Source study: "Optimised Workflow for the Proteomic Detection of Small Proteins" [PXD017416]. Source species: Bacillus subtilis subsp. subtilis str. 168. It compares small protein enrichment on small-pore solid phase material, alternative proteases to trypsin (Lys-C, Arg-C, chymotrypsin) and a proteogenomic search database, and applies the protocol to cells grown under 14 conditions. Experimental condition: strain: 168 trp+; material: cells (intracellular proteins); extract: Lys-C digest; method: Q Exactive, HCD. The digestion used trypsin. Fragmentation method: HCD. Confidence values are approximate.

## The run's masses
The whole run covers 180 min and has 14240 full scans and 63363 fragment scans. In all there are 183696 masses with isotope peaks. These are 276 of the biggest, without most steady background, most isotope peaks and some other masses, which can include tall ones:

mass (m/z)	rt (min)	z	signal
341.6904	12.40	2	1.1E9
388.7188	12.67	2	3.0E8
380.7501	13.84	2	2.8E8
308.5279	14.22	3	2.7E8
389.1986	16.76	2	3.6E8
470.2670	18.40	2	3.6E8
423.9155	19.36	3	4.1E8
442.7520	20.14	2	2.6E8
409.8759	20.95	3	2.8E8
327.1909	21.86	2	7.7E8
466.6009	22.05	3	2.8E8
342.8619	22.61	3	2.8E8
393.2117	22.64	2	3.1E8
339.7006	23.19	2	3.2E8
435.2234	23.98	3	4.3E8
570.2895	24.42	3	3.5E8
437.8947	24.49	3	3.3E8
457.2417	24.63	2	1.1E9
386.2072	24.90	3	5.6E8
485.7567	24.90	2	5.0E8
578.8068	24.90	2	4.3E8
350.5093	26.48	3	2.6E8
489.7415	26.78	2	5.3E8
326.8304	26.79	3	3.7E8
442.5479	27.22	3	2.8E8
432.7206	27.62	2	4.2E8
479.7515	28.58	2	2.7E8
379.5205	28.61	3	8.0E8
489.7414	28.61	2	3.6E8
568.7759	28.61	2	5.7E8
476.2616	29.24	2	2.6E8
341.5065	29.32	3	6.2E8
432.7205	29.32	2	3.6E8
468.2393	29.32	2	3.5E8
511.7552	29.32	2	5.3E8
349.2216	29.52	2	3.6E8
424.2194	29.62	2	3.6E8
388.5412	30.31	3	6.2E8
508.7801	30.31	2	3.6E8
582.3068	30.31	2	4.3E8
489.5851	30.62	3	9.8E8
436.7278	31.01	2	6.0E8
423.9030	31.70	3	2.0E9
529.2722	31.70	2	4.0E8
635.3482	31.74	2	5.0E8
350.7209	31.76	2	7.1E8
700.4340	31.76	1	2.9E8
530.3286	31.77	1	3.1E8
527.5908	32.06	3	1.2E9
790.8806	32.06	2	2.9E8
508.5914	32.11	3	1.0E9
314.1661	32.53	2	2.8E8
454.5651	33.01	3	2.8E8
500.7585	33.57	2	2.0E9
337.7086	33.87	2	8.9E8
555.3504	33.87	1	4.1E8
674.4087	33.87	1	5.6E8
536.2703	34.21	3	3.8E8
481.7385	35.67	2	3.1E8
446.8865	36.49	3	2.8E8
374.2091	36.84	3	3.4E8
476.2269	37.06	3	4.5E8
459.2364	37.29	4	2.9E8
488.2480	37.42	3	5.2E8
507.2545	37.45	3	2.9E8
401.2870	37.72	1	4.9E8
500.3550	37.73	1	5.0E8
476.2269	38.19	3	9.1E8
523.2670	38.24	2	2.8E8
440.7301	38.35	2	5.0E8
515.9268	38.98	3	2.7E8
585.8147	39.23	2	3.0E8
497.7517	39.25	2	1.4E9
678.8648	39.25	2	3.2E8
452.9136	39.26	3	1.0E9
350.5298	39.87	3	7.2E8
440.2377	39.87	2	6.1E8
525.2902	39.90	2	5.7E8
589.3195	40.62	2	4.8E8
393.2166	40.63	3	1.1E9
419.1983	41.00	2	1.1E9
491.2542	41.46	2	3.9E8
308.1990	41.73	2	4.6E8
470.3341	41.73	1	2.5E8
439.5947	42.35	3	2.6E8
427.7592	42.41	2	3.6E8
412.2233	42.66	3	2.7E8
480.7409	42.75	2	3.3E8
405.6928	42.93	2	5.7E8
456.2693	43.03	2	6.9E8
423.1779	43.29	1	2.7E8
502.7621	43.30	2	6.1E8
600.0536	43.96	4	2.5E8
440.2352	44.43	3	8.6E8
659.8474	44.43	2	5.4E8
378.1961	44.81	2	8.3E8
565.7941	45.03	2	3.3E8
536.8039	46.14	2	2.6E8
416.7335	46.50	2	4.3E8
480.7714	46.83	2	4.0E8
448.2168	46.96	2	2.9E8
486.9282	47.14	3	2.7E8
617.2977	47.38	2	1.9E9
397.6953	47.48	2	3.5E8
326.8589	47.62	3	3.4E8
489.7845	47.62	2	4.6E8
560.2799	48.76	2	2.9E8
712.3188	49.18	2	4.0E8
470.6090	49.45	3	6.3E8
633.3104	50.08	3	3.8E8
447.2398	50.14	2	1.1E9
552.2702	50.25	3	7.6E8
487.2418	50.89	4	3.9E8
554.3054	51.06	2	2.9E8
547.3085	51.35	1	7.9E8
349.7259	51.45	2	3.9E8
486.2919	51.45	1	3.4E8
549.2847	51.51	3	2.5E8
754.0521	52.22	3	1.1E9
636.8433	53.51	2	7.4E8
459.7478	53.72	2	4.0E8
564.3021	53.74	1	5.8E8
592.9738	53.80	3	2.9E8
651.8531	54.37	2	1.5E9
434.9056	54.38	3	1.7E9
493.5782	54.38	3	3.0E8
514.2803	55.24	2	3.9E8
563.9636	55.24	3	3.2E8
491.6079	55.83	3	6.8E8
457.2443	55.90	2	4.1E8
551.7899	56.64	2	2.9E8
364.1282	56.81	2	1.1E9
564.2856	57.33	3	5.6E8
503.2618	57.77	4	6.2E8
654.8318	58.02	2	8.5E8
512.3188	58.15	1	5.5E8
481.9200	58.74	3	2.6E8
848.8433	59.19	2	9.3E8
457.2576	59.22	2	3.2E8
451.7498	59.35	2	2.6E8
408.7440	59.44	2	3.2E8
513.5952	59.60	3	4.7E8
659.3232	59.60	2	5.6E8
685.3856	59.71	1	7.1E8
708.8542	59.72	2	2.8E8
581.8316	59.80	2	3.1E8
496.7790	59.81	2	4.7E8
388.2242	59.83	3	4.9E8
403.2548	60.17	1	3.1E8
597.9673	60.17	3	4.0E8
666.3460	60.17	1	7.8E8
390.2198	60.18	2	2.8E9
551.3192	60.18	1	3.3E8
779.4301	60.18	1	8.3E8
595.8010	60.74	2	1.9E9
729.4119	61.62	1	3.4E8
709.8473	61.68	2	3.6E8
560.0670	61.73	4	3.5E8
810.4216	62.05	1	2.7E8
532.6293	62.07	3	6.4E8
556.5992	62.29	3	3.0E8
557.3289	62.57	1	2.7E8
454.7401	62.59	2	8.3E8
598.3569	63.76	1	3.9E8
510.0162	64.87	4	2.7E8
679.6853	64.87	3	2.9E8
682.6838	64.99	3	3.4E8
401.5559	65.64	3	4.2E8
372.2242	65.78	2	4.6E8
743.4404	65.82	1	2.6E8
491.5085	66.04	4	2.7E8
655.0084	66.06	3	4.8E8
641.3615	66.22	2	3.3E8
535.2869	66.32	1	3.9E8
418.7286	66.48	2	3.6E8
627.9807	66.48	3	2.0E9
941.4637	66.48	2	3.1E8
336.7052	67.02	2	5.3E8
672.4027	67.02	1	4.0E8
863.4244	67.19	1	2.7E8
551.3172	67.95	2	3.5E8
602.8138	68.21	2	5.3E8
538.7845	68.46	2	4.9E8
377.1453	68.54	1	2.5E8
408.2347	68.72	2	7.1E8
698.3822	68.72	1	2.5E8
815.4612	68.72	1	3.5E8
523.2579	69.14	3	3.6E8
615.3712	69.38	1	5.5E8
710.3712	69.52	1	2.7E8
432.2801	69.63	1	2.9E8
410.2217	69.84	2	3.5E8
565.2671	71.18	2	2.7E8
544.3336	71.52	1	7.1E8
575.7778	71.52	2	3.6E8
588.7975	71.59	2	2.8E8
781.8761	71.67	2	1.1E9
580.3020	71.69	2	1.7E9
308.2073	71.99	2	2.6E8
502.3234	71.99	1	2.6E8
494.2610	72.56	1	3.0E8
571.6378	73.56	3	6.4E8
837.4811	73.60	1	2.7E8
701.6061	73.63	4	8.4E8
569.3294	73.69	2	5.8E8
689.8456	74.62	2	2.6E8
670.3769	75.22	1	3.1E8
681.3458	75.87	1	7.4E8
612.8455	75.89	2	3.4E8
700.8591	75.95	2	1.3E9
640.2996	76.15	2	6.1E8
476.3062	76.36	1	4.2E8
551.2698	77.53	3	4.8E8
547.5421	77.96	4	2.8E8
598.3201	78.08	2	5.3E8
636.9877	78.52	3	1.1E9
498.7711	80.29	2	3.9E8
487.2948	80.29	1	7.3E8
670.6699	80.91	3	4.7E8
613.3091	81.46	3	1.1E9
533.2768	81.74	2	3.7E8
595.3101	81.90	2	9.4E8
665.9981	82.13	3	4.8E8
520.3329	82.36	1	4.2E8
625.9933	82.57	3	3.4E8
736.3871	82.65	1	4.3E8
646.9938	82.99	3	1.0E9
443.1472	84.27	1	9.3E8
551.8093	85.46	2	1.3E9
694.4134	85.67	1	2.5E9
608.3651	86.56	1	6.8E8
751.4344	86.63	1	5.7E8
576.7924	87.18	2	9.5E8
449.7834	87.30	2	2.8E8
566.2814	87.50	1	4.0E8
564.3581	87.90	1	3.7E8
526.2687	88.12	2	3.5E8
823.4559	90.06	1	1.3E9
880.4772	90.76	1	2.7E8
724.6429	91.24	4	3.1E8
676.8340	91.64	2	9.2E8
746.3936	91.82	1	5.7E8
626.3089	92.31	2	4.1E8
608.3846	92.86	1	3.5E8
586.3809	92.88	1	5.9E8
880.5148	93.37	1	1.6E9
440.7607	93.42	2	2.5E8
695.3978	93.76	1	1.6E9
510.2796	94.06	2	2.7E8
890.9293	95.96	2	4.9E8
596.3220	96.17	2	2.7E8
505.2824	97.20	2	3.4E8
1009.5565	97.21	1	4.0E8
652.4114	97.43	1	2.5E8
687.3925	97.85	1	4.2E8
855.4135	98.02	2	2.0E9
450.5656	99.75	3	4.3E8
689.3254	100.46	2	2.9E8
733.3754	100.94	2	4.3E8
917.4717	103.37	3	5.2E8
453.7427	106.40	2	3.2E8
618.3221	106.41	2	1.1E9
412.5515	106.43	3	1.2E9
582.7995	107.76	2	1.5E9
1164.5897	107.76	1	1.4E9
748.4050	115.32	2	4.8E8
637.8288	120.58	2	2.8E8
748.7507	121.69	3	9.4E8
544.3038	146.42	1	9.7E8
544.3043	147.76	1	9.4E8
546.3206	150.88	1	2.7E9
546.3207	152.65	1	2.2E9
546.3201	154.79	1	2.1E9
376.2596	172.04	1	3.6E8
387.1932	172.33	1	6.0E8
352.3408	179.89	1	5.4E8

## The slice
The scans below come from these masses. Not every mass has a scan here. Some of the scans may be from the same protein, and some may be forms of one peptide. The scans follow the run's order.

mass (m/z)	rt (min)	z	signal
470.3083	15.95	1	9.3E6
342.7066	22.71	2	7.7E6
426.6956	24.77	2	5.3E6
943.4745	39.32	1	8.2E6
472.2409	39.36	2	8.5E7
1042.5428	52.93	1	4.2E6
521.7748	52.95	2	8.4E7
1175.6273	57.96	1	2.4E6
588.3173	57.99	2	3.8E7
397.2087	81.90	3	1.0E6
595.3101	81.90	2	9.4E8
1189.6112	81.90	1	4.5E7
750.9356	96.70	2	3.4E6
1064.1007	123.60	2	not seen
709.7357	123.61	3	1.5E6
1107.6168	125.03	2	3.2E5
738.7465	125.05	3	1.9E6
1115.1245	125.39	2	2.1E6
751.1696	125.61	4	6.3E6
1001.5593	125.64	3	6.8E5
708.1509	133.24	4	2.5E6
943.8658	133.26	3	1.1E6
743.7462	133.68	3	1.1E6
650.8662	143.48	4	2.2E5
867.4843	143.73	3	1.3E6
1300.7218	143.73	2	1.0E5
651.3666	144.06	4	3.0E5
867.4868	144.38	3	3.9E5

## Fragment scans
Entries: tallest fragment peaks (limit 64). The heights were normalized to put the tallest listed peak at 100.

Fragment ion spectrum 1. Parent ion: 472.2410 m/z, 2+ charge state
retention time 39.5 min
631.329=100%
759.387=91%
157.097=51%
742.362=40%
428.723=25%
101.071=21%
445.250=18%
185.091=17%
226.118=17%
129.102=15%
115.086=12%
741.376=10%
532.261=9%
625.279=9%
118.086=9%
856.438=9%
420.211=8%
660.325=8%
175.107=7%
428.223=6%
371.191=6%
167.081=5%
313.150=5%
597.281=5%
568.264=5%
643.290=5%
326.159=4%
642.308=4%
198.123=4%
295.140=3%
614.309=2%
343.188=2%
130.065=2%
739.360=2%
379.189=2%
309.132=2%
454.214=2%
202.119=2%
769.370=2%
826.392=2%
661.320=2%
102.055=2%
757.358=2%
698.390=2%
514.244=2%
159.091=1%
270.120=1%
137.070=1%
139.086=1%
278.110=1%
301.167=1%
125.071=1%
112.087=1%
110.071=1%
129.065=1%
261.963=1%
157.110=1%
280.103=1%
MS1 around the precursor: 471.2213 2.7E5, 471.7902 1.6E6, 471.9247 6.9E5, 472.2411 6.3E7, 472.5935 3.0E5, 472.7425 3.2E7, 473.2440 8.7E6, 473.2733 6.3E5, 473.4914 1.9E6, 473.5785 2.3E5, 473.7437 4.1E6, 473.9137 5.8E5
Explained peaks:
118.086	y1 +V
175.107	y2 +G
445.250	y5 +RGG
631.329	y6 +W
759.387	y7 +Q
856.438	y8 +P
428.723	y8++
185.091	b2 +SP
313.150	b3 +Q
769.370	b7
826.392	b8 +G
428.223	y5-NH3
742.362	y7-NH3
420.211	y8-NH3++
167.081	b2-H2O
295.140	b3-H2O
157.097	a2
741.376	a7
198.123	internal PQ-CO
226.118	internal PQ
343.188	internal WR
101.071	Imm-Q
112.087	Imm-R-NH3
159.091	Imm-W
First choice: SPQWRGGGV
Estimated confidence: confident
Runners-up: none close
Protein: Large ribosomal subunit protein uL4 (rplD, P42921)

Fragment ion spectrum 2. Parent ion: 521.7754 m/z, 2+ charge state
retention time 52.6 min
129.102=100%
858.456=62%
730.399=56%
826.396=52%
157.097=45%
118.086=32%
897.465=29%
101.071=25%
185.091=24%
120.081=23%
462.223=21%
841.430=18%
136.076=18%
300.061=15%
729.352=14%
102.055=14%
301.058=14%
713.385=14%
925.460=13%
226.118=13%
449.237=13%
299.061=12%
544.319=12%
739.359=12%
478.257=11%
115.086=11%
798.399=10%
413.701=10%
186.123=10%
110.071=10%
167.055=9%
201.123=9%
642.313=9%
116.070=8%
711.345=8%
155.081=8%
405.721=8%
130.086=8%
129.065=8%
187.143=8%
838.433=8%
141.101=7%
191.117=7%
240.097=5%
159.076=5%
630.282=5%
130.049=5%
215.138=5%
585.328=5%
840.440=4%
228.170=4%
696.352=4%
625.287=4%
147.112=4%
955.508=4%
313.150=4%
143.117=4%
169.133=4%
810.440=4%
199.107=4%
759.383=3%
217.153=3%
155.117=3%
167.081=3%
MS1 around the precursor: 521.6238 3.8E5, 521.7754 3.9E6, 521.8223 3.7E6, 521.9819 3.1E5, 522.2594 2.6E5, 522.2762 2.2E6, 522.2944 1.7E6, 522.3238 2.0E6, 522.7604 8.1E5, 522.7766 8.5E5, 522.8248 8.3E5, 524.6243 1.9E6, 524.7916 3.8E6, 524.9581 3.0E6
Compared with scan 1, this peptide measures about 99.07 Da heavier. The peaks in common include scan 1's b2, b3, b8 and y1. Shifted by that mass, divided by the ion's charge: scan 1's y5 to 544.319 (y6 here), y6 to 730.399 (y7 here), y7 to 858.456 (y8 here), y8 to 955.508 (y9 here), y8++ to 478.257 (y9++ here).
Explained peaks:
118.086	y1 +V
217.153	y2 +V
544.319	y6
730.399	y7 +W
858.456	y8 +Q
955.508	y9 +P
478.257	y9++
185.091	b2 +SP
313.150	b3 +Q
826.396	b8
413.701	b8++
925.460	b9 +V
841.430	y8-NH3
167.081	b2-H2O
157.097	a2
798.399	a8
897.465	a9
226.118	internal PQ
101.071	Imm-Q
First choice: SPQWRGGGVV
Estimated confidence: confident
Runners-up: none close
Protein: Large ribosomal subunit protein uL4 (rplD, P42921)

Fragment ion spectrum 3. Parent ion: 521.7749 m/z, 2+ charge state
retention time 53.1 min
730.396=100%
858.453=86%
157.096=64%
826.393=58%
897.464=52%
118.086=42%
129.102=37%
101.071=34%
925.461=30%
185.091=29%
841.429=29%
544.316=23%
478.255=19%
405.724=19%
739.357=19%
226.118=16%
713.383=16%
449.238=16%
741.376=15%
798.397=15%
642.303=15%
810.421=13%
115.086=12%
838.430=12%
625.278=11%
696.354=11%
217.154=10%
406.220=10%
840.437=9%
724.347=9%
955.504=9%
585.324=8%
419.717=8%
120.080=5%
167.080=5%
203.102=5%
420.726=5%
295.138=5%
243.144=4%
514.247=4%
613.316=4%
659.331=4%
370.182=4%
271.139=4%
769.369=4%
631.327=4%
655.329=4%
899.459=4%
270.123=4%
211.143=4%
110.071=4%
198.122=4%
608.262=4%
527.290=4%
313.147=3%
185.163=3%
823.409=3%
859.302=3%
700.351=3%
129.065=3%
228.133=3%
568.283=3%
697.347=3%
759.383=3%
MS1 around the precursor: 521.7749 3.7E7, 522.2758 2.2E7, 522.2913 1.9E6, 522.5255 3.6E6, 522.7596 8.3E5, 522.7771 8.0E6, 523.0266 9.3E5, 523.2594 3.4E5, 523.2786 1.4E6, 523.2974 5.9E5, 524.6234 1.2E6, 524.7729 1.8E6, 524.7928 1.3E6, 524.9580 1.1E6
The same precursor as scan 2. Recurring here: scan 2's b9, y1, y2, y6, y7, y8, y9 and y9++.
Explained peaks:
118.086	y1 +V
217.154	y2 +V
544.316	y6
730.396	y7 +W
858.453	y8 +Q
955.504	y9 +P
478.255	y9++
185.091	b2 +SP
313.147	b3 +Q
655.329	b5 +WR
769.369	b7 +GG
826.393	b8 +G
925.461	b9 +V
527.290	y6-NH3
841.429	y8-NH3
167.080	b2-H2O
295.138	b3-H2O
157.096	a2
741.376	a7
798.397	a8
897.464	a9
198.122	internal PQ-CO
226.118	internal PQ
271.139	internal GGGV
101.071	Imm-Q
First choice: SPQWRGGGVV
Estimated confidence: confident
Runners-up: none close
Protein: Large ribosomal subunit protein uL4 (rplD, P42921)

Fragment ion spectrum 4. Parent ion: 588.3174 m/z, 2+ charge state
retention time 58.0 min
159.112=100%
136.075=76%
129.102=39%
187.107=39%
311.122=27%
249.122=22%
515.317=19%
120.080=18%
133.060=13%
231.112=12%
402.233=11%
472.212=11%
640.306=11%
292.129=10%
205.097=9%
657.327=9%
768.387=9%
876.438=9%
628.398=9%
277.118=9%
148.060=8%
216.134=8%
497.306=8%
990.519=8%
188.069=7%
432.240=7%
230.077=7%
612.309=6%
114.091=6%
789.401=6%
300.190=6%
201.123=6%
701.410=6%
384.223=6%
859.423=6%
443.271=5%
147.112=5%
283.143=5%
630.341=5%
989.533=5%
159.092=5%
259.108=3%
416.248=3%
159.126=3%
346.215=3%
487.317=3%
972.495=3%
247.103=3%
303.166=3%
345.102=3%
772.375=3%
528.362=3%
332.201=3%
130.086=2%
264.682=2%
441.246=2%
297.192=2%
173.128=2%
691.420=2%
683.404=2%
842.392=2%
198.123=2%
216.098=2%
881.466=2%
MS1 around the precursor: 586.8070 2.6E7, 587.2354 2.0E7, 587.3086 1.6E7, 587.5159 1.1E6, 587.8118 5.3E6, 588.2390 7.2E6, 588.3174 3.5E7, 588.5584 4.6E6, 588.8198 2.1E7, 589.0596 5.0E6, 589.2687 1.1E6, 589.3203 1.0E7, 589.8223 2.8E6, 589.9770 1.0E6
Explained peaks:
133.060	y1 +N
247.103	y2 +N
789.401	y7
876.438	y8 +S
989.533	y9 +L
187.107	b2 +SV
300.190	b3 +L
701.410	b7
230.077	y2-NH3
345.102	y3-NH3
772.375	y7-NH3
859.423	y8-NH3
972.495	y9-NH3
683.404	b7-H2O
159.112	a2
303.166	internal SSK
402.233	internal SSKV
416.248	internal LSSK
First choice: SVLSSKVIDNN
Estimated confidence: confident
Runners-up: none close
Protein: Large ribosomal subunit protein uL4 (rplD, P42921)

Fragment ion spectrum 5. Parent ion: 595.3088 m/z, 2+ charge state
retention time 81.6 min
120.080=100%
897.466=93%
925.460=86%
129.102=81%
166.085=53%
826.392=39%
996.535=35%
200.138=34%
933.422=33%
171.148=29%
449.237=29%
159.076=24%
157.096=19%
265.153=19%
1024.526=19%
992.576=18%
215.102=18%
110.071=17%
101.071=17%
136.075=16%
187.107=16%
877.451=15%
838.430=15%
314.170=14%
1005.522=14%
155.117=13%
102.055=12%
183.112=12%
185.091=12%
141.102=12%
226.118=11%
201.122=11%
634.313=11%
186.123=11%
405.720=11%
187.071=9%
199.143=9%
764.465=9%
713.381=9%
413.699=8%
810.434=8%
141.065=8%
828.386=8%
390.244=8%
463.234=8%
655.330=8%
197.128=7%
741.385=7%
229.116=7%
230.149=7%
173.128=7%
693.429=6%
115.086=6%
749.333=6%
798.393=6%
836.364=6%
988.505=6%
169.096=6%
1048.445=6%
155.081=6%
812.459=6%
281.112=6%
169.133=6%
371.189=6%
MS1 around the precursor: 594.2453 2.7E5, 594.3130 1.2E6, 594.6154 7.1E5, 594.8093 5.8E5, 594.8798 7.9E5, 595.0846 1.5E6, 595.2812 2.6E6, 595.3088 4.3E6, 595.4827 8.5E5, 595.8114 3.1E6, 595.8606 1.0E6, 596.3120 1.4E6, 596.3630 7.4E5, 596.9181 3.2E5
Relative to scan 2, this peptide measures about 147.07 Da heavier. Shared peaks include that scan's b2, b8, b8++ and b9. Shifted by that mass: scan 2's y1 to 265.153 (y2 here), y8 to 1005.522 (y9 here).
Explained peaks:
166.085	y1 +F
265.153	y2 +V
1005.522	y9
185.091	b2 +SP
655.330	b5 +QWR
826.392	b8 +GGG
413.699	b8++
925.460	b9 +V
463.234	b9++
1024.526	b10 +V
157.096	a2
798.393	a8
897.466	a9
996.535	a10
101.071	Imm-Q
120.080	Imm-F
First choice: SPQWRGGGVVF
Estimated confidence: confident
Runners-up: none close
Protein: Large ribosomal subunit protein uL4 (rplD, P42921)

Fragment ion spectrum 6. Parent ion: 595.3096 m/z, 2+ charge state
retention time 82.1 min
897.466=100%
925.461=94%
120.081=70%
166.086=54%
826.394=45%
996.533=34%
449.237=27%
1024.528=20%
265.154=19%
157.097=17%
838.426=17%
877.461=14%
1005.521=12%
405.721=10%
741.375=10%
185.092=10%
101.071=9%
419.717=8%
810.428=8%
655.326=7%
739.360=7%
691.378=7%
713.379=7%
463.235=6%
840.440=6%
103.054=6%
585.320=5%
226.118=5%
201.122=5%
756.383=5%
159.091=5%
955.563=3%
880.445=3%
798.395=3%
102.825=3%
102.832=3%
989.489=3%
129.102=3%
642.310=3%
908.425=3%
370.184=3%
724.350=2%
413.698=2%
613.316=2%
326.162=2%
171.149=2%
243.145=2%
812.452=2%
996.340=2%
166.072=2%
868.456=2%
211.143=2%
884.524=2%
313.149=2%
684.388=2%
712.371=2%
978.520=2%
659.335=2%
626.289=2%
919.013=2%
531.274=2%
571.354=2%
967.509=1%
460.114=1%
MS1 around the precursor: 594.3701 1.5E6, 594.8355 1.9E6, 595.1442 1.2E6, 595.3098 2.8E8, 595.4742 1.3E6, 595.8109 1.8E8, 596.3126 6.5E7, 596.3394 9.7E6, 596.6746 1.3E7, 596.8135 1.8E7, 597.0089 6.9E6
The same precursor as scan 5. Shared peaks include scan 5's b8, b8++, b9, b9++, b10, y1, y2 and y9.
Explained peaks:
166.086	y1 +F
265.154	y2 +V
691.378	y7
877.461	y8 +W
1005.521	y9 +Q
185.092	b2 +SP
313.149	b3 +Q
655.326	b5 +WR
826.394	b8 +GGG
413.698	b8++
925.461	b9 +V
463.235	b9++
1024.528	b10 +V
908.425	b9-NH3
157.097	a2
798.395	a8
897.466	a9
996.533	a10
226.118	internal PQ
101.071	Imm-Q
120.081	Imm-F
159.091	Imm-W
First choice: SPQWRGGGVVF
Estimated confidence: confident
Runners-up: none close
Protein: Large ribosomal subunit protein uL4 (rplD, P42921)

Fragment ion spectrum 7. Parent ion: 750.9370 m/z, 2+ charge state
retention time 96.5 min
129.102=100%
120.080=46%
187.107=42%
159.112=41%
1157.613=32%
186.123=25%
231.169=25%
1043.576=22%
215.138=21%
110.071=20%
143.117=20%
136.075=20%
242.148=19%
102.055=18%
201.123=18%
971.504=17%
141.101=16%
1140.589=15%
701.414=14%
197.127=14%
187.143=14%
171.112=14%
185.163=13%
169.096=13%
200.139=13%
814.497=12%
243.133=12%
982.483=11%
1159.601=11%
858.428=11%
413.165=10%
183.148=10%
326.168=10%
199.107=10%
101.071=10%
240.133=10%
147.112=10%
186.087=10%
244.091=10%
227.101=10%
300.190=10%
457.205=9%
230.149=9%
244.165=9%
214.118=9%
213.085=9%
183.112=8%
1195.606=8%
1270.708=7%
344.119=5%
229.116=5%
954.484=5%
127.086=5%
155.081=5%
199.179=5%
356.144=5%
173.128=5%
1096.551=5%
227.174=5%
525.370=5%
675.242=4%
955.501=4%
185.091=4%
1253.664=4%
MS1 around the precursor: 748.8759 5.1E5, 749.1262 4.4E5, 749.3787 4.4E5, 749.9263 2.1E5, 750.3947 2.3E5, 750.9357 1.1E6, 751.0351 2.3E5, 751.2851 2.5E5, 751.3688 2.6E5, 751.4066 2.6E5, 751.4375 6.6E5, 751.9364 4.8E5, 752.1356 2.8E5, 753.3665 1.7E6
Against scan 4, this peptide measures about 325.24 Da heavier. Shared peaks include that scan's b2, b3 and b7.
Explained peaks:
231.169	y2 +IV
187.107	b2 +SV
300.190	b3 +L
701.414	b7
814.497	b8 +I
1043.576	b10 +DN
1157.613	b11 +N
1270.708	b12 +I
169.096	b2-H2O
1140.589	b11-NH3
1253.664	b12-NH3
159.112	a2
344.119	internal DNN
457.205	internal IDNN
First choice: SVLSSKVIDNNIIV
Estimated confidence: confident
Runners-up: none close
Protein: Large ribosomal subunit protein uL4 (rplD, P42921)

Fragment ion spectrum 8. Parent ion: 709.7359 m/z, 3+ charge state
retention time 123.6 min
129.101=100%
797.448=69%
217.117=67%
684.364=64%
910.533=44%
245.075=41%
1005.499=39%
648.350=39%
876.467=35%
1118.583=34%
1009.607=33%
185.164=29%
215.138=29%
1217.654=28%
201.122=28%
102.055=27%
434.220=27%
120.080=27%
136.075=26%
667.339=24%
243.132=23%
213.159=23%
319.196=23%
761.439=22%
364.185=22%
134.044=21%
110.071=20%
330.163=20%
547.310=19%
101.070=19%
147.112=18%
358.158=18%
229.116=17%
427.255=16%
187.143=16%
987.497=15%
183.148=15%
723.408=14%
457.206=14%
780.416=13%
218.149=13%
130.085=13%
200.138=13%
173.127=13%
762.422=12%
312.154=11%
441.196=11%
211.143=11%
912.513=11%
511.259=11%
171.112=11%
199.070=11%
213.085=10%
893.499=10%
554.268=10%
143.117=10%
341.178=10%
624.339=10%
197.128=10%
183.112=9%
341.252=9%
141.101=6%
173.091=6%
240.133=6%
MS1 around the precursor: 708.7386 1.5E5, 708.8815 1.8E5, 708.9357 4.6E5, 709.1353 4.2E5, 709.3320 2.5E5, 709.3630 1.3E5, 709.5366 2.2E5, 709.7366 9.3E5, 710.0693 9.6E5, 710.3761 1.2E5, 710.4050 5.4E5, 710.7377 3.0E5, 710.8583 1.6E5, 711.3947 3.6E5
Explained peaks:
147.112	y1 +K
218.149	y2 +A
319.196	y3 +T
434.220	y4 +D
547.310	y5 +L
648.350	y6 +T
761.439	y7 +L
876.467	y8 +D
1005.499	y9 +E
1118.583	y10 +L
1217.654	y11 +V
341.252	b3 +KVI
684.364	b6 +DNN
797.448	b7 +I
910.533	b8 +I
1009.607	b9 +V
129.101	y1-H2O
130.085	y1-NH3
200.138	y2-H2O
201.122	y2-NH3
987.497	y9-H2O
211.143	b2-NH3
667.339	b6-NH3
780.416	b7-NH3
893.499	b8-NH3
173.091	internal TA
185.164	internal VI-CO
187.143	internal LT-CO
197.128	internal LT-H2O
213.159	internal VI
215.138	internal LT
229.116	internal ID
243.132	internal LE
245.075	internal ED
312.154	internal DLT-H2O
330.163	internal DLT
358.158	internal LED
102.055	Imm-E
First choice: KVIDNNIIVLEDLTLDTAK
Estimated confidence: confident
Runners-up: none close
Protein: Large ribosomal subunit protein uL4 (rplD, P42921)

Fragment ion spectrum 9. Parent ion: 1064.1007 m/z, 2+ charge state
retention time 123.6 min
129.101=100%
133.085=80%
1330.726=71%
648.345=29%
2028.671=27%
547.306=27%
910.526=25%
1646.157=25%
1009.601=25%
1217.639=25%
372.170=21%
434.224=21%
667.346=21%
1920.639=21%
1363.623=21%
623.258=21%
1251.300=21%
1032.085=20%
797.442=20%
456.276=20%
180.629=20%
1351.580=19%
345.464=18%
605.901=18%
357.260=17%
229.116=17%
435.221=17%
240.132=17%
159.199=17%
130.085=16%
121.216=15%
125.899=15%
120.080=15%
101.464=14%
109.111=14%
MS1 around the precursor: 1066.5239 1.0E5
Same neutral mass as scan 8, at another charge and at about the same time. Shared peaks include scan 8's b7, b8, b9, y4, y5, y6 and y11.
Explained peaks:
434.224	y4
547.306	y5 +L
648.345	y6 +T
1217.639	y11
1330.726	y12 +I
456.276	b4
797.442	b7 +NNI
910.526	b8 +I
1009.601	b9 +V
129.101	y1-H2O
130.085	y1-NH3
667.346	b6-NH3
First choice: KVIDNNIIVLEDLTLDTAK
Estimated confidence: probable
Runners-up: none close
Protein: Large ribosomal subunit protein uL4 (rplD, P42921)

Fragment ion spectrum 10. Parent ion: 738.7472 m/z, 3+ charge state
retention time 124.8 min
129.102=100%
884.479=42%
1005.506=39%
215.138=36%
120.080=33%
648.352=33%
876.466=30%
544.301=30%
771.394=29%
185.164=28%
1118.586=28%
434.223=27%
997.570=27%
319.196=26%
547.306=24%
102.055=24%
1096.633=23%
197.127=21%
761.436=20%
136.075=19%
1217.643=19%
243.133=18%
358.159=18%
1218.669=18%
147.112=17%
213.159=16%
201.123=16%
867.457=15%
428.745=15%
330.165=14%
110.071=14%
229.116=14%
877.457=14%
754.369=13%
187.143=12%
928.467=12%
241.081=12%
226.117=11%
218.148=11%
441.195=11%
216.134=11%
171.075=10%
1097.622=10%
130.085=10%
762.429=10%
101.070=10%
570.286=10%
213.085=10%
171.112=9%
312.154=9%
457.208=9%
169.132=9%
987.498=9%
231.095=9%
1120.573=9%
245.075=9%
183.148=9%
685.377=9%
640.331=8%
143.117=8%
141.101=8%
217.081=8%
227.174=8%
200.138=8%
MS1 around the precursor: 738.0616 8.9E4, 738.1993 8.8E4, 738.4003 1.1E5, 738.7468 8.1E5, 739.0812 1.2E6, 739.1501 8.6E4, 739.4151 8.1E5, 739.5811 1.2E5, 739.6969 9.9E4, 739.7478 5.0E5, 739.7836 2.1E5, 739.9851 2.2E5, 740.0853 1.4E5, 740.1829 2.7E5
Relative to scan 9, the neutral mass is about 87.03 Da heavier. The peaks in common include scan 9's y4, y5, y6 and y11. Moved by the same mass: scan 9's b7 to 884.479 (b8 here), b8 to 997.570 (b9 here), b9 to 1096.633 (b10 here).
Explained peaks:
147.112	y1 +K
218.148	y2 +A
319.196	y3 +T
434.223	y4 +D
547.306	y5 +L
648.352	y6 +T
761.436	y7 +L
876.466	y8 +D
1005.506	y9 +E
1118.586	y10 +L
1217.643	y11 +V
216.134	b2 +SK
771.394	b7
884.479	b8 +I
997.570	b9 +I
1096.633	b10 +V
129.102	y1-H2O
130.085	y1-NH3
200.138	y2-H2O
201.123	y2-NH3
987.498	y9-H2O
640.331	b6-NH3
754.369	b7-NH3
867.457	b8-NH3
185.164	internal VI-CO
187.143	internal LT-CO
197.127	internal LT-H2O
213.159	internal VI
215.138	internal LT
217.081	internal DT
227.174	internal II
229.116	internal ID
243.133	internal LE
245.075	internal ED
312.154	internal DLT-H2O
330.165	internal DLT
358.159	internal LED
102.055	Imm-E
First choice: SKVIDNNIIVLEDLTLDTAK
Estimated confidence: confident
Runners-up: none close
Protein: Large ribosomal subunit protein uL4 (rplD, P42921)

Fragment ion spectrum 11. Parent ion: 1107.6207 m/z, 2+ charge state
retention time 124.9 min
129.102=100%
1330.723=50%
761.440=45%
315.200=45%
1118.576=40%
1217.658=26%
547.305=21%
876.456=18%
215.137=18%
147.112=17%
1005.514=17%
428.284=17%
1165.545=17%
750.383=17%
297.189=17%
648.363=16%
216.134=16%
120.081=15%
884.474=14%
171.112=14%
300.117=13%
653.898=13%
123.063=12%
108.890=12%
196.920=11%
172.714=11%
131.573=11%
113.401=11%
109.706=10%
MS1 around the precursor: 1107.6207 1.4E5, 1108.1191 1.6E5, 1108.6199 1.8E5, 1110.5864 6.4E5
The same neutral mass as scan 10, at another charge and at about the same time. Recurring here: that scan's y1, y5, y6, y7, y8, y9, y10 and y11.
Explained peaks:
147.112	y1 +K
547.305	y5
648.363	y6 +T
761.440	y7 +L
876.456	y8 +D
1005.514	y9 +E
1118.576	y10 +L
1217.658	y11 +V
1330.723	y12 +I
216.134	b2 +SK
315.200	b3 +V
428.284	b4 +I
884.474	b8
129.102	y1-H2O
297.189	b3-H2O
215.137	internal LT
First choice: SKVIDNNIIVLEDLTLDTAK
Estimated confidence: probable
Runners-up: none close
Protein: Large ribosomal subunit protein uL4 (rplD, P42921)

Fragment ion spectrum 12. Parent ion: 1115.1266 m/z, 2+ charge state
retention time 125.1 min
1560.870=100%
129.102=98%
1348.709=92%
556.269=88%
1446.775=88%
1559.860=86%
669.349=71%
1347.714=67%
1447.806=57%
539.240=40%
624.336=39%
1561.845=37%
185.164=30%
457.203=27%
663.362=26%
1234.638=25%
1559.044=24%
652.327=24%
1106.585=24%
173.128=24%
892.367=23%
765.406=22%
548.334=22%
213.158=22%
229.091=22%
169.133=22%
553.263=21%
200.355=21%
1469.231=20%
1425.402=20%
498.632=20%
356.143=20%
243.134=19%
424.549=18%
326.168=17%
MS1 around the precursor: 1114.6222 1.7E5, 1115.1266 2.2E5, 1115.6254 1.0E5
Explained peaks:
548.334	y5
663.362	y6 +D
1234.638	y11
1347.714	y12 +L
1446.775	y13 +V
1559.860	y14 +I
213.158	b2 +VI
556.269	b5 +DNN
669.349	b6 +I
129.102	y1-H2O
539.240	b5-NH3
652.327	b6-NH3
765.406	b7-NH3
1106.585	b10-NH3
185.164	a2
1348.709	y12 13C
1560.870	y14 13C
First choice: VIDNNIIVLEDLTLDTAKTK isolated at M+1
Estimated confidence: probable
Runners-up: none close
Protein: Large ribosomal subunit protein uL4 (rplD, P42921)

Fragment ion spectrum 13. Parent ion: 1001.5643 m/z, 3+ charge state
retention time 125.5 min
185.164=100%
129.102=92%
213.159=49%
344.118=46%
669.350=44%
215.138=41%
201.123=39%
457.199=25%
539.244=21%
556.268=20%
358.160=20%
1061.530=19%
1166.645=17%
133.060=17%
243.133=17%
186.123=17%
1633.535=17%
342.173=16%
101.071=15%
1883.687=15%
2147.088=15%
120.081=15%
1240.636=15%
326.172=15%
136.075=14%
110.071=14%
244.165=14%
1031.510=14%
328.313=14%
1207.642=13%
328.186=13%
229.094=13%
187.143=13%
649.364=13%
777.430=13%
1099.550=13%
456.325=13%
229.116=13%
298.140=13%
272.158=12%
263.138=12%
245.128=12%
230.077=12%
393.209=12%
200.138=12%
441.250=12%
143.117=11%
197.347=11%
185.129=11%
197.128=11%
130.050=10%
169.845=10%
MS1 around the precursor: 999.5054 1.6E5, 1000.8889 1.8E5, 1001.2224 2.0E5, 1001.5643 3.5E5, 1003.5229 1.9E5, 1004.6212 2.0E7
Explained peaks:
187.143	y3++ +ILK
1166.645	y21++
213.159	b2 +VI
328.186	b3 +D
556.268	b5 +NN
669.350	b6 +I
129.102	y1-H2O
539.244	b5-NH3
185.164	a2
342.173	internal NNI
344.118	internal DNN
358.160	internal LED
457.199	internal IDNN
First choice: VIDNNIIVLEDLTLDTAKTKEM[+15.9949]AAILK isolated at M+2
Estimated confidence: possible
Runners-up: none close
Protein: Large ribosomal subunit protein uL4 (rplD, P42921), if the peptide is right

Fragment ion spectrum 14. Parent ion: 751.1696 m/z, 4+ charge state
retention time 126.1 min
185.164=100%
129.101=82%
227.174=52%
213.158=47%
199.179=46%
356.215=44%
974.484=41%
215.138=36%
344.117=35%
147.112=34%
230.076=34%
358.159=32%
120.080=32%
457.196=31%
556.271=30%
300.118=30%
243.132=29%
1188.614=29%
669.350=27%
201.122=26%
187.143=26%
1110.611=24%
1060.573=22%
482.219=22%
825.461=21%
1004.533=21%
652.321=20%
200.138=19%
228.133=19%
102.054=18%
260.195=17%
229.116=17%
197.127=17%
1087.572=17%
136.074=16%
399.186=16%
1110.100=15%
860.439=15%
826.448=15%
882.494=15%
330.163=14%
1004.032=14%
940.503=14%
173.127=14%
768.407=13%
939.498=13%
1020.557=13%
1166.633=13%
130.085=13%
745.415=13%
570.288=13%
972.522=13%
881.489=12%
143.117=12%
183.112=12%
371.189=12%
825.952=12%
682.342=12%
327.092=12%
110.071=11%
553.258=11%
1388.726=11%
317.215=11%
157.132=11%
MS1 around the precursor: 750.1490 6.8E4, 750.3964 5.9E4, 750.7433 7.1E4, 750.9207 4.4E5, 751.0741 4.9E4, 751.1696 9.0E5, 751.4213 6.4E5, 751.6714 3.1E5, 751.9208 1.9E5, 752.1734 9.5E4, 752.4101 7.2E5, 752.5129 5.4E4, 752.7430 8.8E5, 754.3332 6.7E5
Explained peaks:
147.112	y1 +K
260.195	y2 +L
187.143	y3++ +I
1020.557	y9
825.461	y15++
939.498	y17++ +DL
1004.032	y18++ +E
1060.573	y19++ +L
1110.100	y20++ +V
1166.633	y21++ +I
213.158	b2 +VI
556.271	b5 +DNN
669.350	b6 +I
129.101	y1-H2O
130.085	y1-NH3
652.321	b6-NH3
185.164	a2
330.163	internal DLT
344.117	internal DNN
358.159	internal LED
102.054	Imm-E
1004.533	y18++ 13C
1110.611	y20++ 13C
First choice: VIDNNIIVLEDLTLDTAKTKEM[+15.9949]AAILK isolated at M+1
Estimated confidence: probable
Runners-up: none close
Protein: Large ribosomal subunit protein uL4 (rplD, P42921)

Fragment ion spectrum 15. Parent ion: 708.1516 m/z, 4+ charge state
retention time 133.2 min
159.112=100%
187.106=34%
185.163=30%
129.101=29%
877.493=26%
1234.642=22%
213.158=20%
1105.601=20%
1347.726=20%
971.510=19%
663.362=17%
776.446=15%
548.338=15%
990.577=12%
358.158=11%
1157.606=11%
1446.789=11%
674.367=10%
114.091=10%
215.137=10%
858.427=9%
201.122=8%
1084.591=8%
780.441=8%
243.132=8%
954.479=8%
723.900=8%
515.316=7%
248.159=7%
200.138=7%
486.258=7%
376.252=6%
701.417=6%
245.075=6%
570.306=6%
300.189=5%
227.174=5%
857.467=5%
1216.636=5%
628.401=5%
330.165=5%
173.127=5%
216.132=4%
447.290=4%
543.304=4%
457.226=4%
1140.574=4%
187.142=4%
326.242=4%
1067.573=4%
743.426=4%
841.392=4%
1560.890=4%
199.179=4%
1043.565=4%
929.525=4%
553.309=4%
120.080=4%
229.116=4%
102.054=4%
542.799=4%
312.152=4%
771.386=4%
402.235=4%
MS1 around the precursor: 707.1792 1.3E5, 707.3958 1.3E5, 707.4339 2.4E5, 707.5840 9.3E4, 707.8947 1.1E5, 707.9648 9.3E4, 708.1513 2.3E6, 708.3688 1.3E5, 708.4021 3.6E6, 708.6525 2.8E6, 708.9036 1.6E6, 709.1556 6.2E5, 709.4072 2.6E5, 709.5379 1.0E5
Against scan 7, this peptide measures about 1328.72 Da heavier. Shared peaks include scan 7's b2, b3, b7, b10 and b11.
Explained peaks:
248.159	y2 +TK
376.252	y3 +K
447.290	y4 +A
548.338	y5 +T
663.362	y6 +D
776.446	y7 +L
877.493	y8 +T
990.577	y9 +L
1105.601	y10 +D
553.309	y10++
1234.642	y11 +E
1347.726	y12 +L
674.367	y12++
1446.789	y13 +V
723.900	y13++
780.441	y14++ +I
187.106	b2 +SV
300.189	b3 +L
701.417	b7
929.525	b9 +ID
1043.565	b10 +N
1157.606	b11 +N
129.101	y1-H2O
1216.636	y11-H2O
1140.574	b11-NH3
570.306	b11-H2O++
159.112	a2
173.127	internal LS-CO
185.163	internal VL-CO
187.142	internal LT-CO
199.179	internal II-CO
200.138	internal AK
201.122	internal LS
213.158	internal VL
215.137	internal LT
216.132	internal SK
227.174	internal II
229.116	internal ID
243.132	internal LE
245.075	internal ED
312.152	internal DLT-H2O
326.242	internal IIV
330.165	internal DLT
358.158	internal LED
457.226	internal VLED
102.054	Imm-E
First choice: SVLSSKVIDNNIIVLEDLTLDTAKTK
Estimated confidence: confident
Runners-up: none close
Protein: Large ribosomal subunit protein uL4 (rplD, P42921)

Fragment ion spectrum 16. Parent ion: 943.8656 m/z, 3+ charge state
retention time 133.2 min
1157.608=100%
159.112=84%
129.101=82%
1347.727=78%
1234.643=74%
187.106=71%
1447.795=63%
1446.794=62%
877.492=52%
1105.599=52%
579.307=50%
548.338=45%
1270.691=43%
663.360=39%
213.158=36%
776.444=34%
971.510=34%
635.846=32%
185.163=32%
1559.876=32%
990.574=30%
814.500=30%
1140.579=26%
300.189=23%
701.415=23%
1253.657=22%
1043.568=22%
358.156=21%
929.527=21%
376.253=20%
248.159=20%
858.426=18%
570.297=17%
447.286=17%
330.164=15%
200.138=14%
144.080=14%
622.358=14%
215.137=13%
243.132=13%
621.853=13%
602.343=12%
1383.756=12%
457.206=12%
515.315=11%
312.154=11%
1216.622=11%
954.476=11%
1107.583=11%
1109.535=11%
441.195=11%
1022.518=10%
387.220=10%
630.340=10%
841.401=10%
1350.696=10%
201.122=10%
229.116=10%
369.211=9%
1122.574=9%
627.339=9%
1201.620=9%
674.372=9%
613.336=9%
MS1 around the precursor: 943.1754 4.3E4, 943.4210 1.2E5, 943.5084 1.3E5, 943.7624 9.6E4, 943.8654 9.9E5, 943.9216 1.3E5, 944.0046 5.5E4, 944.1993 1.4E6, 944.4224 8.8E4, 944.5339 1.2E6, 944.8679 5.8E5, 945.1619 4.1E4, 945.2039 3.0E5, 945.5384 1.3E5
The same neutral mass as scan 15, at another charge and at about the same time. Shared peaks include scan 15's y7, y8, y9, y10, y11, y12, y12++ and y13.
Explained peaks:
248.159	y2 +TK
376.253	y3 +K
447.286	y4 +A
548.338	y5 +T
663.360	y6 +D
776.444	y7 +L
877.492	y8 +T
990.574	y9 +L
1105.599	y10 +D
1234.643	y11 +E
1347.727	y12 +L
674.372	y12++
1446.794	y13 +V
1559.876	y14 +I
187.106	b2 +SV
300.189	b3 +L
387.220	b4 +S
602.343	b6 +SK
701.415	b7 +V
814.500	b8 +I
929.527	b9 +D
1043.568	b10 +N
1157.608	b11 +N
579.307	b11++
1270.691	b12 +I
635.846	b12++
129.101	y1-H2O
1216.622	y11-H2O
369.211	b4-H2O
1140.579	b11-NH3
570.297	b11-H2O++
1253.657	b12-NH3
627.339	b12-NH3++
159.112	a2
185.163	internal VL-CO
200.138	internal AK
201.122	internal LS
213.158	internal VL
215.137	internal LT
229.116	internal ID
243.132	internal LE
312.154	internal DLT-H2O
330.164	internal DLT
358.156	internal LED
1447.795	y13 13C
First choice: SVLSSKVIDNNIIVLEDLTLDTAKTK
Estimated confidence: confident
Runners-up: none close
Protein: Large ribosomal subunit protein uL4 (rplD, P42921)

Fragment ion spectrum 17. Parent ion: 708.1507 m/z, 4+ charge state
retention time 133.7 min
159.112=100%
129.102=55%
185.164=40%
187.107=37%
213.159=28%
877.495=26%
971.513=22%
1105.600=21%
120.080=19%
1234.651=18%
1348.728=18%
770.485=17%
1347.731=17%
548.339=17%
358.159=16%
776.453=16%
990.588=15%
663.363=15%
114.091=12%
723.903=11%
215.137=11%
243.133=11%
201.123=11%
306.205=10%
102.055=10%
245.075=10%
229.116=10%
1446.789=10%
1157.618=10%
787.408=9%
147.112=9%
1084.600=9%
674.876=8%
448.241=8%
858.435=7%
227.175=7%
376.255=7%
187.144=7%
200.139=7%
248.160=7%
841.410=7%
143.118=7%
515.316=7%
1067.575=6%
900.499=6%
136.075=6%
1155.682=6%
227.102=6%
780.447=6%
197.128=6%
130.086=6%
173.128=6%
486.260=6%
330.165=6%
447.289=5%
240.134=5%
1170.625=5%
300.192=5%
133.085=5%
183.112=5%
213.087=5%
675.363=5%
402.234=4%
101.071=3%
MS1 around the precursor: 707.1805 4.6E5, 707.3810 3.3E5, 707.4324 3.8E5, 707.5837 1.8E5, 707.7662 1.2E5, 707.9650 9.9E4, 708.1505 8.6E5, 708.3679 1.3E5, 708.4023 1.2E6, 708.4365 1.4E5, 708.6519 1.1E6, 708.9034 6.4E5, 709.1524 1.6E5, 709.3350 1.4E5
Same neutral mass as scan 16, at another charge and at about the same time. Recurring here: that scan's y6, y7, y8, y9, y10, y11, y12 and y13.
Explained peaks:
147.112	y1 +K
248.160	y2 +T
376.255	y3 +K
447.289	y4 +A
548.339	y5 +T
663.363	y6 +D
776.453	y7 +L
877.495	y8 +T
990.588	y9 +L
1105.600	y10 +D
1234.651	y11 +E
1347.731	y12 +L
1446.789	y13 +V
723.903	y13++
780.447	y14++ +I
187.107	b2 +SV
300.192	b3 +L
1157.618	b11
129.102	y1-H2O
130.086	y1-NH3
159.112	a2
173.128	internal LS-CO
183.112	internal LS-H2O
185.164	internal VL-CO
187.144	internal LT-CO
197.128	internal LT-H2O
200.139	internal AK
201.123	internal LS
213.159	internal VL
215.137	internal LT
227.175	internal II
229.116	internal ID
243.133	internal LE
245.075	internal ED
330.165	internal DLT
358.159	internal LED
402.234	internal SSKV
102.055	Imm-E
1348.728	y12 13C
First choice: SVLSSKVIDNNIIVLEDLTLDTAKTK
Estimated confidence: confident
Runners-up: none close
Protein: Large ribosomal subunit protein uL4 (rplD, P42921)

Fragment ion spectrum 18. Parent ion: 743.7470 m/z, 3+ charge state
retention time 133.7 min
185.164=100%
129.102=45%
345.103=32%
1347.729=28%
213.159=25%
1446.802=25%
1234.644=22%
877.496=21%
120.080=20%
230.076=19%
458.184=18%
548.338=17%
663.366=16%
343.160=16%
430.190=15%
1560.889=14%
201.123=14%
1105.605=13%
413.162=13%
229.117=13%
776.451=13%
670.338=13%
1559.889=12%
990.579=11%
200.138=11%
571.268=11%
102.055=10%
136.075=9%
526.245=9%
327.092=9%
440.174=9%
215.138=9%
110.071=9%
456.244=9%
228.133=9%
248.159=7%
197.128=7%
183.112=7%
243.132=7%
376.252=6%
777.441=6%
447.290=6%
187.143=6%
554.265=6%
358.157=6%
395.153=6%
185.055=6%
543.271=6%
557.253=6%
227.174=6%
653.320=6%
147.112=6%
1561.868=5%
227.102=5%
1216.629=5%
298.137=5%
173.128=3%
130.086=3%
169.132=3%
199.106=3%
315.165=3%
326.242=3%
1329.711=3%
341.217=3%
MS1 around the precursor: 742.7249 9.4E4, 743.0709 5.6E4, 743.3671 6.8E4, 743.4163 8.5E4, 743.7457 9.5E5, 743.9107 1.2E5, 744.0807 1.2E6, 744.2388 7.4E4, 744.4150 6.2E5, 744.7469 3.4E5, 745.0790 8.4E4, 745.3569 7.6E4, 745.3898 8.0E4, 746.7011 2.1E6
Relative to scan 17, the neutral mass is about 600.35 Da lighter. Recurring here: scan 17's y6, y7, y8, y9, y10, y11, y12 and y13. Shifted by that mass: scan 17's b11 to 557.253 (b5 here).
Explained peaks:
147.112	y1 +K
248.159	y2 +T
376.252	y3 +K
447.290	y4 +A
548.338	y5 +T
663.366	y6 +D
776.451	y7 +L
877.496	y8 +T
990.579	y9 +L
1105.605	y10 +D
1234.644	y11 +E
1347.729	y12 +L
1446.802	y13 +V
1559.889	y14 +I
213.159	b2 +VI
557.253	b5 +DN[+0.9840]N
670.338	b6 +I
129.102	y1-H2O
130.086	y1-NH3
1216.629	y11-H2O
1329.711	y12-H2O
185.164	a2
187.143	internal LT-CO
197.128	internal LT-H2O
200.138	internal AK
201.123	internal ID-CO
215.138	internal LT
227.174	internal II
228.133	internal NI
229.117	internal ID
230.076	internal N[+0.9840]N
243.132	internal LE
326.242	internal IIV
341.217	internal NII
343.160	internal N[+0.9840]NI
345.103	internal DN[+0.9840]N
358.157	internal LED
456.244	internal N[+0.9840]NII
458.184	internal IDN[+0.9840]N
102.055	Imm-E
1560.889	y14 13C
First choice: VIDN[+0.9840]NIIVLEDLTLDTAKTK
Estimated confidence: likely
Runners-up: VIDNN[+0.9840]IIVLEDLTLDTAKTK (unlikely)
Positional isomers that this scan does not fully resolve.
Protein: Large ribosomal subunit protein uL4 (rplD, P42921)

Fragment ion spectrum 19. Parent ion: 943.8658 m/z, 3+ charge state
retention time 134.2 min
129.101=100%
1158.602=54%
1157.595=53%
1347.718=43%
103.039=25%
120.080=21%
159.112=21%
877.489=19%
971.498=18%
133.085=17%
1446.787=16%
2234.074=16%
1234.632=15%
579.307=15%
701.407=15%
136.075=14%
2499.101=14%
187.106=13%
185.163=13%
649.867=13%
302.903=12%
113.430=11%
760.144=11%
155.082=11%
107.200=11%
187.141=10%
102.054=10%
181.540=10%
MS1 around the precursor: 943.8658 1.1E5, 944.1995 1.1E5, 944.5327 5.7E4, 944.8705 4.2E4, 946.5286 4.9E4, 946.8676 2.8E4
The same precursor as scan 16. Shared peaks include that scan's b2, b7, b11, b11++, y8, y11, y12 and y13.
Explained peaks:
877.489	y8
1234.632	y11 +EDL
1347.718	y12 +L
1446.787	y13 +V
187.106	b2 +SV
701.407	b7
1157.595	b11
579.307	b11++
129.101	y1-H2O
159.112	a2
102.054	Imm-E
1158.602	b11 13C
First choice: SVLSSKVIDNNIIVLEDLTLDTAKTK
Estimated confidence: probable
Runners-up: none close
Protein: Large ribosomal subunit protein uL4 (rplD, P42921)

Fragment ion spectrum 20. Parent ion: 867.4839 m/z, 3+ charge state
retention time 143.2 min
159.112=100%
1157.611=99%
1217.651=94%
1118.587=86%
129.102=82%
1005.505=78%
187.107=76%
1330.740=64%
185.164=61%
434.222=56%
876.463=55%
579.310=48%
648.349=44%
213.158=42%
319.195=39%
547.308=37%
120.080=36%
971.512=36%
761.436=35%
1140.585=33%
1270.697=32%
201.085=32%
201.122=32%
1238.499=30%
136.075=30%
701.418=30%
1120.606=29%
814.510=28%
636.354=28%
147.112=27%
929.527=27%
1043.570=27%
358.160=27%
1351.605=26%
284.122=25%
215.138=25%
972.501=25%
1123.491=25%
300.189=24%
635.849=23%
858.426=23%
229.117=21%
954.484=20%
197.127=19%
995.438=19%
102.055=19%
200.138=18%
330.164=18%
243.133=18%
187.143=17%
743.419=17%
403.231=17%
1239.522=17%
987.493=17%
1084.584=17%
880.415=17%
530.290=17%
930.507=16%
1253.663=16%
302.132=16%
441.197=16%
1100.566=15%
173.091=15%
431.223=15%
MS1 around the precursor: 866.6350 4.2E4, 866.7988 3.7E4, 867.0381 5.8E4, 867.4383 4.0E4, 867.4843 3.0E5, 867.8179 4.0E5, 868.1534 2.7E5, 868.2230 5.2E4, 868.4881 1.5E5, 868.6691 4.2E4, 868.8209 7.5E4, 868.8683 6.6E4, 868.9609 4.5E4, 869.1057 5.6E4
Compared with scan 17, this peptide measures about 229.14 Da lighter. Recurring here: scan 17's b2, b3, b11 and y1. Shifted by that mass: that scan's y5 to 319.195 (y3 here), y6 to 434.222 (y4 here), y7 to 547.308 (y5 here), y8 to 648.349 (y6 here), y9 to 761.436 (y7 here).
Explained peaks:
147.112	y1 +K
319.195	y3 +TA
434.222	y4 +D
547.308	y5 +L
648.349	y6 +T
761.436	y7 +L
876.463	y8 +D
1005.505	y9 +E
1118.587	y10 +L
1217.651	y11 +V
1330.740	y12 +I
187.107	b2 +SV
300.189	b3 +L
701.418	b7
929.527	b9 +ID
1043.570	b10 +N
1157.611	b11 +N
579.310	b11++
1270.697	b12 +I
635.849	b12++
129.102	y1-H2O
200.138	y2-H2O
201.122	y2-NH3
743.419	y7-H2O
987.493	y9-H2O
1100.566	y10-H2O
1140.585	b11-NH3
1253.663	b12-NH3
159.112	a2
173.091	internal TA
185.164	internal VL-CO
187.143	internal LT-CO
197.127	internal LT-H2O
213.158	internal VL
215.138	internal LT
229.117	internal ID
243.133	internal LE
330.164	internal DLT
358.160	internal LED
102.055	Imm-E
636.354	b12++ 13C
First choice: SVLSSKVIDNNIIVLEDLTLDTAK
Estimated confidence: confident
Runners-up: none close
Protein: Large ribosomal subunit protein uL4 (rplD, P42921)

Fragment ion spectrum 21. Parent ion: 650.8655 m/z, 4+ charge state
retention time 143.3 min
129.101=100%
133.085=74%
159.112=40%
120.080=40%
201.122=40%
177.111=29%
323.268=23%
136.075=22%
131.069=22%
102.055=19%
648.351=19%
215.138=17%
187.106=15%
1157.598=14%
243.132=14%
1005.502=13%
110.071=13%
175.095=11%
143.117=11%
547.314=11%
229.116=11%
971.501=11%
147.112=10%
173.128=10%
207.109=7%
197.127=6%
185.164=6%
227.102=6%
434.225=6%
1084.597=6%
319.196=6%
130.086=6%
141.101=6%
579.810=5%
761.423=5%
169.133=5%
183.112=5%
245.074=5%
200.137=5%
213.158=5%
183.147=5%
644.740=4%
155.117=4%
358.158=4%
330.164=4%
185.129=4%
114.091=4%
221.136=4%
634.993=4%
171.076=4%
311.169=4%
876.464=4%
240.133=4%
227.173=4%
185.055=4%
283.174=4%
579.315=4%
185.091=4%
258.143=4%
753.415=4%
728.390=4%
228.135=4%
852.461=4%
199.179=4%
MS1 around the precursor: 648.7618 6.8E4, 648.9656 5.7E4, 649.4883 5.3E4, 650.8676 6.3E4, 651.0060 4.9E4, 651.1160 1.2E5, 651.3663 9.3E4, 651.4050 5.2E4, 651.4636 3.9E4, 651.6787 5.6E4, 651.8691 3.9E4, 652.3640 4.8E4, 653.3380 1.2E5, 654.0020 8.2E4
The same neutral mass as scan 20, at another charge and at about the same time. Shared peaks include scan 20's b11++, y1, y3, y4, y5, y6, y8 and y9.
Explained peaks:
147.112	y1 +K
319.196	y3 +TA
434.225	y4 +D
547.314	y5 +L
648.351	y6 +T
876.464	y8 +DL
1005.502	y9 +E
187.106	b2 +SV
1157.598	b11
579.315	b11++
129.101	y1-H2O
130.086	y1-NH3
200.137	y2-H2O
201.122	y2-NH3
159.112	a2
330.164	internal DLT
358.158	internal LED
102.055	Imm-E
First choice: SVLSSKVIDNNIIVLEDLTLDTAK
Estimated confidence: probable
Runners-up: none close
Protein: Large ribosomal subunit protein uL4 (rplD, P42921)

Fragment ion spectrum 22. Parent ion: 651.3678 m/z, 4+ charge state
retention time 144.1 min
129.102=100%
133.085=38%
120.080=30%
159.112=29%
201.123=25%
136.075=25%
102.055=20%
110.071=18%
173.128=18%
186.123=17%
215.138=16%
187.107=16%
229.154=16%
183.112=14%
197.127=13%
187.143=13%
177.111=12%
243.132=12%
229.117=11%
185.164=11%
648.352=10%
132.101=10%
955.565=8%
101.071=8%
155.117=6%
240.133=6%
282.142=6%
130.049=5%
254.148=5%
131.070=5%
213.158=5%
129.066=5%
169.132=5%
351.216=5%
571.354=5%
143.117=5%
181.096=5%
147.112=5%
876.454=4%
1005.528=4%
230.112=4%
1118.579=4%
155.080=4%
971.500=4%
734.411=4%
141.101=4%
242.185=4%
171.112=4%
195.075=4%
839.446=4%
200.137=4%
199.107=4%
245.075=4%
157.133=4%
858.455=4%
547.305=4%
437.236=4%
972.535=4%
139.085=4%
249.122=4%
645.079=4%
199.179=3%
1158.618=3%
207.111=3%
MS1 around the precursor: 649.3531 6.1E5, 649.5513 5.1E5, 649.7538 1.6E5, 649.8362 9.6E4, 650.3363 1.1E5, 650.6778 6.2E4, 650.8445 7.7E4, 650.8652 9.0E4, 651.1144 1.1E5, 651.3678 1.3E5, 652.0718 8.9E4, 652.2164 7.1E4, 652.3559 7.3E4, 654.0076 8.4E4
Explained peaks:
147.112	y1 +K
547.305	y5
648.352	y6 +T
876.454	y8 +DL
1005.528	y9 +E
1118.579	y10 +L
187.107	b2 +SV
351.216	b7++
129.102	y1-H2O
200.137	y2-H2O
201.123	y2-NH3
858.455	y8-H2O
159.112	a2
102.055	Imm-E
First choice: SVLSSKVIDNNIIVLEDLTLDTAK isolated at M+2
Estimated confidence: probable
Runners-up: none close
Protein: Large ribosomal subunit protein uL4 (rplD, P42921)

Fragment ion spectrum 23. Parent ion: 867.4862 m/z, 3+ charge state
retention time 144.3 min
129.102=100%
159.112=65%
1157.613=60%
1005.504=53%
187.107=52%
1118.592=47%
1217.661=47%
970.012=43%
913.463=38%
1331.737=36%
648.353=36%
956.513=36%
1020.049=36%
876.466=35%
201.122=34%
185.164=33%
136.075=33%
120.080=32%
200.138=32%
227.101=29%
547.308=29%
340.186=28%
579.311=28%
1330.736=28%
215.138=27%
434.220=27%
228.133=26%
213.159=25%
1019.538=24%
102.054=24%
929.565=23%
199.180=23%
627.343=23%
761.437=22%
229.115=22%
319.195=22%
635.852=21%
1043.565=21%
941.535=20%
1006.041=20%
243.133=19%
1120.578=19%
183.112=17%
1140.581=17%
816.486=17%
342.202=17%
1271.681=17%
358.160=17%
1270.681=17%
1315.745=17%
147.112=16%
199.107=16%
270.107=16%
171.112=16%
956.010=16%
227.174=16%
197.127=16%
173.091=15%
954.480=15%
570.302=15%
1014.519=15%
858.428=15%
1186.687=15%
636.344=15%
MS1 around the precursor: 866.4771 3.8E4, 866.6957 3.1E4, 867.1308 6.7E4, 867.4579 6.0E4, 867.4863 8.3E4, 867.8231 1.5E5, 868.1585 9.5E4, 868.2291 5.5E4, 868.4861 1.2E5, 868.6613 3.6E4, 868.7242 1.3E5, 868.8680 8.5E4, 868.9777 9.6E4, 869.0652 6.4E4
Same neutral mass as scan 21, at another charge. The peaks in common include scan 21's b11++, y1, y3, y4, y5, y6, y8 and y9.
Explained peaks:
147.112	y1 +K
319.195	y3 +TA
434.220	y4 +D
547.308	y5 +L
648.353	y6 +T
761.437	y7 +L
876.466	y8 +D
1005.504	y9 +E
1118.592	y10 +L
1217.661	y11 +V
1330.736	y12 +I
187.107	b2 +SV
1043.565	b10
1157.613	b11 +N
579.311	b11++
1270.681	b12 +I
635.852	b12++
129.102	y1-H2O
200.138	y2-H2O
201.122	y2-NH3
342.202	b7-H2O++
1140.581	b11-NH3
570.302	b11-H2O++
627.343	b12-NH3++
159.112	a2
173.091	internal TA
185.164	internal VL-CO
197.127	internal LT-H2O
199.180	internal II-CO
213.159	internal VL
215.138	internal LT
227.174	internal II
228.133	internal NI
229.115	internal ID
243.133	internal LE
358.160	internal LED
102.054	Imm-E
1271.681	b12 13C
1331.737	y12 13C
First choice: SVLSSKVIDNNIIVLEDLTLDTAK
Estimated confidence: confident
Runners-up: none close
Protein: Large ribosomal subunit protein uL4 (rplD, P42921)

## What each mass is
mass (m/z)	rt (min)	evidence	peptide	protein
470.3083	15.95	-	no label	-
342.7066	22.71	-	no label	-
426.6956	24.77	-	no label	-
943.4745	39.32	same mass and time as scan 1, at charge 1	SPQWRGGGV	rplD
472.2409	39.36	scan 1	SPQWRGGGV	rplD
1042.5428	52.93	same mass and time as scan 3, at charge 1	SPQWRGGGVV	rplD
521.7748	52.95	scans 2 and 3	SPQWRGGGVV	rplD
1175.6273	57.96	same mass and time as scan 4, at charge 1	SVLSSKVIDNN	rplD
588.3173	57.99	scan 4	SVLSSKVIDNN	rplD
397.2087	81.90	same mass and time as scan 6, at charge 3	SPQWRGGGVVF	rplD
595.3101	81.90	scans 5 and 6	SPQWRGGGVVF	rplD
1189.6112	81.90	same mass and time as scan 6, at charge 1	SPQWRGGGVVF	rplD
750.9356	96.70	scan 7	SVLSSKVIDNNIIV	rplD
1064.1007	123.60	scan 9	KVIDNNIIVLEDLTLDTAK	rplD
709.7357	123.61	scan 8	KVIDNNIIVLEDLTLDTAK	rplD
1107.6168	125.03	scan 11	SKVIDNNIIVLEDLTLDTAK	rplD
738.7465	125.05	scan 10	SKVIDNNIIVLEDLTLDTAK	rplD
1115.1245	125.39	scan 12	VIDNNIIVLEDLTLDTAKTK isolated at M+1	rplD
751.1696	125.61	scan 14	VIDNNIIVLEDLTLDTAKTKEM[+15.9949]AAILK isolated at M+1	rplD
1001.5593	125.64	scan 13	VIDNNIIVLEDLTLDTAKTKEM[+15.9949]AAILK isolated at M+2 (uncertain)	rplD, if the peptide is right
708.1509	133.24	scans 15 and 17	SVLSSKVIDNNIIVLEDLTLDTAKTK	rplD
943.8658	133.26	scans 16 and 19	SVLSSKVIDNNIIVLEDLTLDTAKTK	rplD
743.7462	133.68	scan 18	VIDN[+0.9840]NIIVLEDLTLDTAKTK (site uncertain)	rplD
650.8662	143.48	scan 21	SVLSSKVIDNNIIVLEDLTLDTAK	rplD
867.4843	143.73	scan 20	SVLSSKVIDNNIIVLEDLTLDTAK	rplD
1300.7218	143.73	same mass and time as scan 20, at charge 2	SVLSSKVIDNNIIVLEDLTLDTAK	rplD
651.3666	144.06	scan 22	SVLSSKVIDNNIIVLEDLTLDTAK isolated at M+2	rplD
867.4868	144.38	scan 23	SVLSSKVIDNNIIVLEDLTLDTAK	rplD

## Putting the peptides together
- Scans 1, 2, 3, 4, 5, 6, 7, 8, 9, 10, 11, 12, 14, 15, 16, 17, 18, 19, 20, 21, 22 and 23: 11 peptides of Large ribosomal subunit protein uL4 (rplD, P42921). These scans cover residues 80-90 and 112-144 of its 207 residues. Scan 13 may belong here too.